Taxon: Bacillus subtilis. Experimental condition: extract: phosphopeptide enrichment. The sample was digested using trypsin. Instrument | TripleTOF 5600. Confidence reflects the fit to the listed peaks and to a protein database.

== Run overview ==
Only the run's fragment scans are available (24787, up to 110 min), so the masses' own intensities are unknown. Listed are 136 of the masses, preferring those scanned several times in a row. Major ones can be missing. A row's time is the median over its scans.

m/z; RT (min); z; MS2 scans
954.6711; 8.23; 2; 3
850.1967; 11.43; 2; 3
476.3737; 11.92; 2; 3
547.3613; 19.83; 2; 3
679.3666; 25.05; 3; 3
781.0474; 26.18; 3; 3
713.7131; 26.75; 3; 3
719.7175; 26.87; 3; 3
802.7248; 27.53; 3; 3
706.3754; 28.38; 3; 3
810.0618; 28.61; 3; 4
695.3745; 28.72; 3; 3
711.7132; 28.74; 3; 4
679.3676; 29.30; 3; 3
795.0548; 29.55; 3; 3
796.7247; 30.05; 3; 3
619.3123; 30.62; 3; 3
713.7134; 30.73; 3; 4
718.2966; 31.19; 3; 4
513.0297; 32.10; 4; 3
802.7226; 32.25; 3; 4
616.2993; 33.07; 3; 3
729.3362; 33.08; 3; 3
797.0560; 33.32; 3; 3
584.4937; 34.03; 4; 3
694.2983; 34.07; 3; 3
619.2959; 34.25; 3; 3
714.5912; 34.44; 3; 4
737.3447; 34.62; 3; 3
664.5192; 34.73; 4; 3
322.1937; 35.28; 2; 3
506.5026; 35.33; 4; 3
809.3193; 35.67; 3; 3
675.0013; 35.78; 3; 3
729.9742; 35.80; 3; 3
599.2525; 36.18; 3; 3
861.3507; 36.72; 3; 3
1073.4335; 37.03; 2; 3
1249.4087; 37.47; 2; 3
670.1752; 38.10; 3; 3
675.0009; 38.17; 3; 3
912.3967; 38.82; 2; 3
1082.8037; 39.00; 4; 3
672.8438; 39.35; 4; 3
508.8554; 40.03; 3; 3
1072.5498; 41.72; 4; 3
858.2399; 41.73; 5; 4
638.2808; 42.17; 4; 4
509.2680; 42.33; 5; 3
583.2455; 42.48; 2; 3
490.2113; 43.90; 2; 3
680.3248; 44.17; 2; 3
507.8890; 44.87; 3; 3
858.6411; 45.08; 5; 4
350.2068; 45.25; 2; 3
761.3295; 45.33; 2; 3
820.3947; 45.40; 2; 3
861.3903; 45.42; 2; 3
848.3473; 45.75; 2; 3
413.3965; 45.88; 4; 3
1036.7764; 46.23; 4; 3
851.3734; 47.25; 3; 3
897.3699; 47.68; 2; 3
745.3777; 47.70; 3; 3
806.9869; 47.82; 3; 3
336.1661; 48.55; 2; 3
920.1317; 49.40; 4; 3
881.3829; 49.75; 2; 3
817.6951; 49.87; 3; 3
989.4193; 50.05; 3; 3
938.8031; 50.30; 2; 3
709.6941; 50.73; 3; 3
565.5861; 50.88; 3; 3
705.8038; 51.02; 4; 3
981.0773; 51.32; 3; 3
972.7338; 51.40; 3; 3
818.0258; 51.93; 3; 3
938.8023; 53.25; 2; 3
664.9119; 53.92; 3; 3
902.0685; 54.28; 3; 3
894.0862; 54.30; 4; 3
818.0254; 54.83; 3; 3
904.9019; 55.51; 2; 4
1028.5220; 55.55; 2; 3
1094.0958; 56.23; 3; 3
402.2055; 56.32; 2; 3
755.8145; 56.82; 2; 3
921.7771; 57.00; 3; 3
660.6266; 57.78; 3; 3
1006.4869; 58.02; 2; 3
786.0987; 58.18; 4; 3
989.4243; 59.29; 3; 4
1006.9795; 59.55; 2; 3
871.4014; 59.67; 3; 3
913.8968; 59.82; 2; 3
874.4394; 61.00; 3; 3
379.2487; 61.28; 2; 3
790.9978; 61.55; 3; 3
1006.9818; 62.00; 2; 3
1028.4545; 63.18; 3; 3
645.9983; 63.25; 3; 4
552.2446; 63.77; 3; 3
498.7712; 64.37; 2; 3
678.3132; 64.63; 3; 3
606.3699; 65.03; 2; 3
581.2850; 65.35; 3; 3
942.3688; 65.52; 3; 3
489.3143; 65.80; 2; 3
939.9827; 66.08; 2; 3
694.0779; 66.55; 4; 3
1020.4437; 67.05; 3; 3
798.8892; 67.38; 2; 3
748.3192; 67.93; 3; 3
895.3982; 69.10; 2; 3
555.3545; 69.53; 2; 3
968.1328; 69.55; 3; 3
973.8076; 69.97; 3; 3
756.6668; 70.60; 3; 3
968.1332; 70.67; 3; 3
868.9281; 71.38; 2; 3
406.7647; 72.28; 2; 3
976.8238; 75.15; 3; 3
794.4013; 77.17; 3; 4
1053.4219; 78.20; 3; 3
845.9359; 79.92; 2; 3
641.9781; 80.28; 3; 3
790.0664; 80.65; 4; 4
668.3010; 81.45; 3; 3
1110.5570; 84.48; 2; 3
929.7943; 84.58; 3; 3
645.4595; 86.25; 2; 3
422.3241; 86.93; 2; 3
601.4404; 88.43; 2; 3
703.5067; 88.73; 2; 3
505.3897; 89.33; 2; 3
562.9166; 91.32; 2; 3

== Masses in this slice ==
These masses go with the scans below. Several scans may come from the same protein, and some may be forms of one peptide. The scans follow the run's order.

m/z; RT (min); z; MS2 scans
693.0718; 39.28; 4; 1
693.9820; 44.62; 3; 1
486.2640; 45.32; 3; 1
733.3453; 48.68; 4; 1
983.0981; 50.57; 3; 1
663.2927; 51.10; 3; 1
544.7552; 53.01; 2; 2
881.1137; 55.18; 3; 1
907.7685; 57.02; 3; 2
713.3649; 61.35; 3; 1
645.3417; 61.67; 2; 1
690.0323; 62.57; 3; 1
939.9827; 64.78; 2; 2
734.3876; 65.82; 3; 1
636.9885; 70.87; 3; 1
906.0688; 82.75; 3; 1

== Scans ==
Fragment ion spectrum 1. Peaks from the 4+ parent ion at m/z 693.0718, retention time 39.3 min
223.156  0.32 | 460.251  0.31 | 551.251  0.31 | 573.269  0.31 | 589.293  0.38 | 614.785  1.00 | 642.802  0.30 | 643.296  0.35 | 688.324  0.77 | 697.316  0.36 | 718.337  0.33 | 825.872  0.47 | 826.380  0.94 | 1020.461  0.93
Shortlist: {"HLAQHNSHGYTFAADVSSQEETSPR": 0.90}
Matched peaks: a2 at 223.16, y4 at 460.25, b10 2+ at 573.27, y5 at 589.29, b11-H2O 2+ at 614.79, b12-H2O 2+ at 688.32, b12 2+ at 697.32, y6 at 718.34, b15 2+ at 825.87, y9 at 1020.46

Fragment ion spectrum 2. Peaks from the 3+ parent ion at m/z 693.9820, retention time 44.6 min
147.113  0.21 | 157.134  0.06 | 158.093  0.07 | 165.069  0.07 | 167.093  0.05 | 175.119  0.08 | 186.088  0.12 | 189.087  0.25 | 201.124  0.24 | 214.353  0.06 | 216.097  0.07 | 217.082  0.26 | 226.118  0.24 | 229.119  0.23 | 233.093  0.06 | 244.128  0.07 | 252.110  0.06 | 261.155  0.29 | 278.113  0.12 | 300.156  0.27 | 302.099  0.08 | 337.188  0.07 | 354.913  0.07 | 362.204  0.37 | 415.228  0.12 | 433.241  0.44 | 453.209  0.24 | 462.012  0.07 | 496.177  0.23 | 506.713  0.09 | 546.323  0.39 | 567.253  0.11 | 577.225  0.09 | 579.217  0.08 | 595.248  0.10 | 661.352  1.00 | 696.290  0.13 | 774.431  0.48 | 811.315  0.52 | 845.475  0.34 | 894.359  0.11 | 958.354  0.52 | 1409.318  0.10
Shortlist: {"SEVHNEDM[Oxidation]YNAIDLATNK": 0.99}
Matched peaks: y1 at 147.11, internal NA-CO at 158.09, internal NA at 186.09, a2 at 189.09, internal EV-CO at 201.12, internal TN at 216.10, b2 at 217.08, internal EV at 229.12, y2-NH3 at 244.13, internal HN at 252.11, y2 at 261.16, internal YN at 278.11, internal AID at 300.16, y3 at 362.20, y4-H2O at 415.23, y4 at 433.24, b4 at 453.21, internal HNED at 496.18, y5 at 546.32, b5 at 567.25, y6 at 661.35, b6 at 696.29, y7 at 774.43, b7 at 811.32, y8 at 845.48, b8-CH4SO at 894.36, b8 at 958.35

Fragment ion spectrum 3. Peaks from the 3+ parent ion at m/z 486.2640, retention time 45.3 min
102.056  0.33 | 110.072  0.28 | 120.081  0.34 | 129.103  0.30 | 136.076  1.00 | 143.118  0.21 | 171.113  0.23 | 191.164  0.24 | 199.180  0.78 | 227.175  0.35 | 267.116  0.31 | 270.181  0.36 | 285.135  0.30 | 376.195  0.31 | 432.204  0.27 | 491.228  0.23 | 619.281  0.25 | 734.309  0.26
Shortlist: {"LIVAVVQDQDSNR": 0.90}
Matched peaks: a2 at 199.18, b2 at 227.18, internal VAV at 270.18, y3 at 376.20, y5 at 619.28, y6 at 734.31

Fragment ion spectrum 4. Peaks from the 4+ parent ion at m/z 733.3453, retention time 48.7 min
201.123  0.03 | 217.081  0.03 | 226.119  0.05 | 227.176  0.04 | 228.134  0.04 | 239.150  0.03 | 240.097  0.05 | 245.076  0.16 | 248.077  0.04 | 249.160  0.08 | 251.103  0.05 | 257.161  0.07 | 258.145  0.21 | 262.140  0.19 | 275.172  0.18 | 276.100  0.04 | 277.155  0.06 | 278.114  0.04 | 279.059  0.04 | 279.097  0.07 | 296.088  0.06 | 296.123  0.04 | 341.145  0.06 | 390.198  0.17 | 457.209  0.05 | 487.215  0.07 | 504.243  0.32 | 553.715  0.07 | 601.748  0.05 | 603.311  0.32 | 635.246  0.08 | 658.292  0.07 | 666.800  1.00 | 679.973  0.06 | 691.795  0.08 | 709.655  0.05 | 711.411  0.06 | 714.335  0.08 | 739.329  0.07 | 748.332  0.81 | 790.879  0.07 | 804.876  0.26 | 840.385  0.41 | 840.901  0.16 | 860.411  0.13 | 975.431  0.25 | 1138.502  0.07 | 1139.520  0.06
Shortlist: {"IINQSNHHSEGDYIALYDEQVNDQK": 0.99}
Matched peaks: internal SE at 217.08, b2 at 227.18, internal IN at 228.13, internal DE at 245.08, internal YI-CO at 249.16, internal DY-CO at 251.10, y2-H2O at 257.16, y2-NH3 at 258.15, y2 at 275.17, internal YI at 277.16, internal DY at 279.10, y3 at 390.20, y4-NH3 at 487.22, y4 at 504.24, y5 at 603.31, b12-NH3 2+ at 658.29, b12 2+ at 666.80, y6-NH3 at 714.34, b13-H2O 2+ at 739.33, b13 2+ at 748.33, y13-H2O 2+ at 790.88, b14 2+ at 804.88, b15 2+ at 840.39, y7 at 860.41, y8 at 975.43, y9 at 1138.50

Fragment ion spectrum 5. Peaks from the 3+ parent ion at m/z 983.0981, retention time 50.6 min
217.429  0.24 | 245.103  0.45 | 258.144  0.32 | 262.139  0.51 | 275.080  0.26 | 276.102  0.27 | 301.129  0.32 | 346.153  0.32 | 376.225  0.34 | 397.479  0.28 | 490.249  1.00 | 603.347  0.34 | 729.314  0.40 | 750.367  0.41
Shortlist: {"C[Carbamidomethyl]GGVQHTGDNLTGDGAGDDEQIM[Oxidation]IDLDK": 0.60}
Matched peaks: y2 at 262.14, b3 at 275.08, y4 at 490.25, y6 at 750.37

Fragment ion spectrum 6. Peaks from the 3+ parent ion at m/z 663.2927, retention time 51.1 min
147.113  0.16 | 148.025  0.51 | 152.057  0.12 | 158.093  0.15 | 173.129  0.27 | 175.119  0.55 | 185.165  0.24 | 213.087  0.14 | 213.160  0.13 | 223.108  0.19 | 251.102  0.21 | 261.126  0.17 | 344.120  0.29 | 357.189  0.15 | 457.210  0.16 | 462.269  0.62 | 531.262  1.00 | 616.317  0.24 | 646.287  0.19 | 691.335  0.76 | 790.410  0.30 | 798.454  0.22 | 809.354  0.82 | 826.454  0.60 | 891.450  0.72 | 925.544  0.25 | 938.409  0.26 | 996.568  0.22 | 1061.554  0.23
Shortlist: {"NGGDILTESYEYDANGNR": 0.90}
Matched peaks: y1-NH3 at 158.09, y1 at 175.12, b4 at 344.12, b5 at 457.21, y5 at 531.26, y6 at 646.29, y7 at 809.35, y8 at 938.41

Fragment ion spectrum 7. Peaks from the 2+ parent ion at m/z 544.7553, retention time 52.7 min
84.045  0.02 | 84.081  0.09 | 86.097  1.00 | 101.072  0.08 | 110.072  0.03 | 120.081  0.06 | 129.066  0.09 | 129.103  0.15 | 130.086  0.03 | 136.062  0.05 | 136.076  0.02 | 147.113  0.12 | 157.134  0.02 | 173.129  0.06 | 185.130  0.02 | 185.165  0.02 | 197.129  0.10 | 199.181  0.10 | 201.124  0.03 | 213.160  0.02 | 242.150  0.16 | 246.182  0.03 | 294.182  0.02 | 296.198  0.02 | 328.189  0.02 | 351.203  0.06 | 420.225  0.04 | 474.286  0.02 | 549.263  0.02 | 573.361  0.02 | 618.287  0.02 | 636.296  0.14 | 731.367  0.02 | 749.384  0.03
Shortlist: {"GALLSES[Phospho]GFK": 0.80, "GALLS[Phospho]ESGFK": 0.15}
Same sequence; the site is what is uncertain.
Matched peaks, taking the likeliest candidate: immonium E-H2O at 84.05, immonium K-NH3 at 84.08, immonium L/I at 86.10, a2 at 101.07, immonium F at 120.08, b2 at 129.07, y1-H2O at 129.10, y1-NH3 at 130.09, y1 at 147.11, internal AL-CO at 157.13, internal LS-CO at 173.13, internal AL at 185.13, internal LS at 201.12, b3 at 242.15, y2 at 294.18, y3 at 351.20, y4-H3PO4 at 420.23, y5-H3PO4 at 549.26, y6-H3PO4 at 636.30, y7-H3PO4 at 749.38

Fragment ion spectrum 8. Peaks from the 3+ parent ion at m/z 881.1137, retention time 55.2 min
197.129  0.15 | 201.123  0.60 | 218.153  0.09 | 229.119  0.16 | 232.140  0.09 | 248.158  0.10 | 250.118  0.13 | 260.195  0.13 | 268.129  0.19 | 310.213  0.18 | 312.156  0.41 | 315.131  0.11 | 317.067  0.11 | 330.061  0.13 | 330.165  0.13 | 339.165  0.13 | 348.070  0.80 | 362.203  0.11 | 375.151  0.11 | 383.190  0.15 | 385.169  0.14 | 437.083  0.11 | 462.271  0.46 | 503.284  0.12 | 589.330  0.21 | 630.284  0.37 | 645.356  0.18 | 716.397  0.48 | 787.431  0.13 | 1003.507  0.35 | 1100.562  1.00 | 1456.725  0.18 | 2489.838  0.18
Shortlist: {"DITASPVLSETAPTSAPSEAAAANEIK": 0.90}
Matched peaks: internal PV at 197.13, a2 at 201.12, b2 at 229.12, y2 at 260.20, internal PVL at 310.21, b3-H2O at 312.16, internal ANE at 315.13, b3 at 330.17, b4-H2O at 383.19, internal APSE at 385.17, y4 at 503.28, y6 at 645.36, y7 at 716.40, y8 at 787.43, y10 at 1003.51, y11 at 1100.56, y15 at 1456.73

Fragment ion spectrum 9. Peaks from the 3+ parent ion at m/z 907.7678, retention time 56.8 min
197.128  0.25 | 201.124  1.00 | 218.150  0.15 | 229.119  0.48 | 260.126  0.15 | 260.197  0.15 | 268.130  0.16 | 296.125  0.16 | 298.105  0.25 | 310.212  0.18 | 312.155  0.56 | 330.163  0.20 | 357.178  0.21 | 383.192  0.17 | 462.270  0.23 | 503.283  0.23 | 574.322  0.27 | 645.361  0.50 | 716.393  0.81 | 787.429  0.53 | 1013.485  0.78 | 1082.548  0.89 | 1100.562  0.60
Shortlist: {"DITAS[Phospho]PVLSETAPTSAPSEAAAANEIK": 0.25, "DITASPVLSETAPTS[Phospho]APSEAAAANEIK": 0.20, "DITASPVLS[Phospho]ETAPTSAPSEAAAANEIK": 0.15, "DITASPVLSET[Phospho]APTSAPSEAAAANEIK": 0.15}
Same sequence; the site is what is uncertain.
Matched peaks, taking the likeliest candidate: internal PV at 197.13, a2 at 201.12, b2 at 229.12, internal TSA at 260.13, y2 at 260.20, internal PVL at 310.21, b3-H2O at 312.16, b3 at 330.16, internal NEI at 357.18, b4-H2O at 383.19, y4 at 503.28, y5 at 574.32, y6 at 645.36, y7 at 716.39, y8 at 787.43, y11-H2O at 1082.55, y11 at 1100.56

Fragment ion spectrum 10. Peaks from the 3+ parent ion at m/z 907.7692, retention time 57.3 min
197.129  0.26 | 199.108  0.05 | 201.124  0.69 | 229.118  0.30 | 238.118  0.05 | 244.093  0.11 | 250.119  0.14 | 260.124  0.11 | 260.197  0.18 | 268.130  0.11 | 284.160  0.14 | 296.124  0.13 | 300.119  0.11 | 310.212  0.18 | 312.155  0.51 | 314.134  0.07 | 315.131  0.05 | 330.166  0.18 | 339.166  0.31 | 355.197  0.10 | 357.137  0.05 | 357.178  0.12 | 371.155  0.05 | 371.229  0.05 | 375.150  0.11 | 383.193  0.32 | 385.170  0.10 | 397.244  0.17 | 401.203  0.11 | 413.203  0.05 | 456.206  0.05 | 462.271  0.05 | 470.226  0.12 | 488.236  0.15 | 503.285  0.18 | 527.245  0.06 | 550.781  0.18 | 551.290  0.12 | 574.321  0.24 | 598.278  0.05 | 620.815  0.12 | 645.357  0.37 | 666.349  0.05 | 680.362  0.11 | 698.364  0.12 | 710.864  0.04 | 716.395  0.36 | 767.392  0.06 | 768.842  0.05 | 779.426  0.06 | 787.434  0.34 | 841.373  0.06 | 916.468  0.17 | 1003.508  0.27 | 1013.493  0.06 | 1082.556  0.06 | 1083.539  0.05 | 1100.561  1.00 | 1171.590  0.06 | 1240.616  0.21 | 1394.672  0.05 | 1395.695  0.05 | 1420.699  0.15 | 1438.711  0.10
Compared with scan 8, the neutral mass is about 79.97 Da heavier. The peaks in common include scan 8's b3, y2, y4, y6, y7, y8, y10 and y11.
Shortlist: {"DITASPVLSETAPTS[Phospho]APSEAAAANEIK": 0.75, "DITASPVLSET[Phospho]APTSAPSEAAAANEIK": 0.10, "DITASPVLSETAPT[Phospho]SAPSEAAAANEIK": 0.05, "DITASPVLS[Phospho]ETAPTSAPSEAAAANEIK": 0.05}
Same sequence; the site is what is uncertain.
Matched peaks, taking the likeliest candidate: internal PV at 197.13, internal PT at 199.11, a2 at 201.12, b2 at 229.12, internal NE at 244.09, internal TAS at 260.12, y2 at 260.20, internal SPV at 284.16, internal PSE-H2O at 296.12, internal PVL at 310.21, b3-H2O at 312.16, internal PSE at 314.13, internal ANE at 315.13, b3 at 330.17, internal NEI-H2O at 339.17, internal ASPV at 355.20, internal NEI at 357.18, y3-H2O at 371.23, b4-H2O at 383.19, internal APSE at 385.17, internal SPVL at 397.24, b4 at 401.20, internal PSEAA at 456.21, b5-H2O at 470.23, b5 at 488.24, y4 at 503.29, internal PSEAAA at 527.25, y11 2+ at 550.78, y5 at 574.32, y13-H3PO4 2+ at 620.82, y6 at 645.36, b7-H2O at 666.35, y7 at 716.40, y15 2+ at 768.84, b8-H2O at 779.43, y8 at 787.43, y9 at 916.47, y10 at 1003.51, y11-H2O at 1082.56, y11-NH3 at 1083.54, y11 at 1100.56, y12 at 1171.59, y13-H3PO4 at 1240.62, y15-H3PO4 at 1438.71

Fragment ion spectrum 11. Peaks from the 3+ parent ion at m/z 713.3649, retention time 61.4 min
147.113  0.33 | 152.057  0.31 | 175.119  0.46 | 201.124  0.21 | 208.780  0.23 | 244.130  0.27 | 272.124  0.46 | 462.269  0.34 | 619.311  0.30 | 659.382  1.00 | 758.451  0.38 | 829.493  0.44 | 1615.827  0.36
Shortlist: {"DGVVTEGTSSNVYAVINGTVR": 0.90}
Matched peaks: y1 at 175.12, internal VT at 201.12, a3 at 244.13, b3 at 272.12, y6 at 659.38, y7 at 758.45, y8 at 829.49

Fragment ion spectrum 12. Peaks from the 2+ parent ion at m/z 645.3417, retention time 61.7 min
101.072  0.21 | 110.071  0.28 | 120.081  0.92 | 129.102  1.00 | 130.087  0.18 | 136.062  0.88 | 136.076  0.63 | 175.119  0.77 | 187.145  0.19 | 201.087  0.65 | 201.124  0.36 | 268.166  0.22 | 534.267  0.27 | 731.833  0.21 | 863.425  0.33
Shortlist: {"EAILSIEPFDR": 0.80}
Matched peaks: immonium F at 120.08, y1 at 175.12, b2 at 201.09, internal LS at 201.12, y4 at 534.27, y7 at 863.43

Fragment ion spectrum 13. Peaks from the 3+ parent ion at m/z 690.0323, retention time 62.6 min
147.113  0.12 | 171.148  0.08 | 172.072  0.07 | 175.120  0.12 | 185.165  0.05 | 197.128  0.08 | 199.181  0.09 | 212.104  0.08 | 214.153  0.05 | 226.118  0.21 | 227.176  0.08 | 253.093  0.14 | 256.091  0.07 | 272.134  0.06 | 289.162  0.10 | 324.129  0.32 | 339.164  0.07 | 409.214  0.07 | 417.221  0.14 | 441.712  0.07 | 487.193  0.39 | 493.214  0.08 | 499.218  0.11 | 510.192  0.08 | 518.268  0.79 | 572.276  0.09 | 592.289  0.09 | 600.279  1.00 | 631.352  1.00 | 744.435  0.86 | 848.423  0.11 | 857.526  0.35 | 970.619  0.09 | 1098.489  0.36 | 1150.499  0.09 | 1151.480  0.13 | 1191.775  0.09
Shortlist: {"DHAYLPQGSELLLITQNR": 0.99}
Matched peaks: y1 at 175.12, internal LL-CO at 199.18, internal PQ at 226.12, internal LL at 227.18, b2 at 253.09, y2-NH3 at 272.13, y2 at 289.16, b3 at 324.13, y3 at 417.22, b8 2+ at 441.71, b4 at 487.19, internal PQGSE at 499.22, y4 at 518.27, b5 at 600.28, y5 at 631.35, y6 at 744.44, y7 at 857.53, y8 at 970.62, b10 at 1098.49

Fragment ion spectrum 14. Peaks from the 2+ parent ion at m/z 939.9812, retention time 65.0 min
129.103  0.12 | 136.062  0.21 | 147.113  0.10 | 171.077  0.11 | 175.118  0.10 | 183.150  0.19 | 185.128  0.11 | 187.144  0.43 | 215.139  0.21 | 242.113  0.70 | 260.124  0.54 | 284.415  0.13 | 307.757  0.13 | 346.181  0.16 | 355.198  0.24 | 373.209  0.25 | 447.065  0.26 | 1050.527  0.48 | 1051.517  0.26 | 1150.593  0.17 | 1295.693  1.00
Shortlist: unidentified

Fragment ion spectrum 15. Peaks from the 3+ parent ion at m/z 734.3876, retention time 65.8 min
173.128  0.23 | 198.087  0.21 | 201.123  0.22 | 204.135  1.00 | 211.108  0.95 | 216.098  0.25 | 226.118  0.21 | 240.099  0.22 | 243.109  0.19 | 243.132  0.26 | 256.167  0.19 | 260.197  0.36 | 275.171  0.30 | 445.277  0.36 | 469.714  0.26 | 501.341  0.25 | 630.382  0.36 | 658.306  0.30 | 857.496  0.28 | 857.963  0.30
Shortlist: {"NTTQNVTQSLEQNIELQLK": 0.90}
Matched peaks: b2-H2O at 198.09, b2 at 216.10, y2 at 260.20, y4 at 501.34, y5 at 630.38

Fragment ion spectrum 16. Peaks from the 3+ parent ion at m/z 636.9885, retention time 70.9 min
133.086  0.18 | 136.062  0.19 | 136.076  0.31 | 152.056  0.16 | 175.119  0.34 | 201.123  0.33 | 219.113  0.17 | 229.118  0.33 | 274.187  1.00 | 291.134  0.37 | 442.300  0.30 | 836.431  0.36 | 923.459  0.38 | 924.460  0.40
Shortlist: {"IDETIETAISGYVQDVR": 0.90}
Matched peaks: immonium Y at 136.08, y1 at 175.12, a2 at 201.12, b2 at 229.12, y2 at 274.19, y7 at 836.43, y8 at 923.46, y8 iso1 at 924.46

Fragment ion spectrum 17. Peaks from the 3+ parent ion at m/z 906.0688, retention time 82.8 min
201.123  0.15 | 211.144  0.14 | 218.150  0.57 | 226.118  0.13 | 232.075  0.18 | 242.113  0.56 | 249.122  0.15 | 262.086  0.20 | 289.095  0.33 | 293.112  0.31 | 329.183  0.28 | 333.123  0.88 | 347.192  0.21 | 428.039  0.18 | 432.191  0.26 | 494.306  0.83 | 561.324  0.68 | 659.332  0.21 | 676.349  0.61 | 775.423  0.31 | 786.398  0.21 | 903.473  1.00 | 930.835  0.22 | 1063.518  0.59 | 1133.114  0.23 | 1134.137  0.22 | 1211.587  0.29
Shortlist: {"TC[Carbamidomethyl]AVFGSGDTAYEFFC[Carbamidomethyl]GAVDTLEAK": 0.90}
Matched peaks: y2-NH3 at 201.12, y2 at 218.15, internal C[Carbamidomethyl]A at 232.08, b2 at 262.09, internal C[Carbamidomethyl]GA at 289.10, internal YE at 293.11, y3-H2O at 329.18, b3 at 333.12, y3 at 347.19, b4 at 432.19, y5 at 561.32, y6 at 676.35, y7 at 775.42, y9 at 903.47, y10 at 1063.52

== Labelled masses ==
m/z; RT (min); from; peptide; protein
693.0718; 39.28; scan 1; HLAQHNSHGYTFAADVSSQEETSPR; dhbC
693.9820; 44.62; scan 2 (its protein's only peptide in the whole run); SEVHNEDM[Oxidation]YNAIDLATNK; yvyD (rests on one peptide)
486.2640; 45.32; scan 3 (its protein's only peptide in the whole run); LIVAVVQDQDSNR; darA (rests on one peptide)
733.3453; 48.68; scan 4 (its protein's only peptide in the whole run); IINQSNHHSEGDYIALYDEQVNDQK; pncB (rests on one peptide)
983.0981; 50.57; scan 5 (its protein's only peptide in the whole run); C[Carbamidomethyl]GGVQHTGDNLTGDGAGDDEQIM[Oxidation]IDLDK (uncertain); yceC, if the peptide is right (rests on one peptide)
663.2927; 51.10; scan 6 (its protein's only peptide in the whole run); NGGDILTESYEYDANGNR; wapA (rests on one peptide)
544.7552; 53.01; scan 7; GALLSES[Phospho]GFK (site uncertain); manP
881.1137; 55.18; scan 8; DITASPVLSETAPTSAPSEAAAANEIK; manP
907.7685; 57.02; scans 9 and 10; DITASPVLSETAPTS[Phospho]APSEAAAANEIK (site uncertain); manP
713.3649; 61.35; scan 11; DGVVTEGTSSNVYAVINGTVR; dat
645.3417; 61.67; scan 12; EAILSIEPFDR (uncertain); dhbC, if the peptide is right
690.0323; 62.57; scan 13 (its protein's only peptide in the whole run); DHAYLPQGSELLLITQNR; purK (rests on one peptide)
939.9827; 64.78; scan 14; no label; -
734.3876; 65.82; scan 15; NTTQNVTQSLEQNIELQLK; mcpC
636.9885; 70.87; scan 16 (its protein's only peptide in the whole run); IDETIETAISGYVQDVR; panB (rests on one peptide)
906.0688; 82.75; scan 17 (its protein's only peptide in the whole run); TC[Carbamidomethyl]AVFGSGDTAYEFFC[Carbamidomethyl]GAVDTLEAK; ykuP (rests on one peptide)

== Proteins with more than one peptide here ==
- Scans 7, 8 and 10: 2 peptides of PTS system mannose-specific EIIBCA component (manP, O31645). These scans cover residues 460-486 and 535-544 of its 650 residues. Scan 9 may belong here too.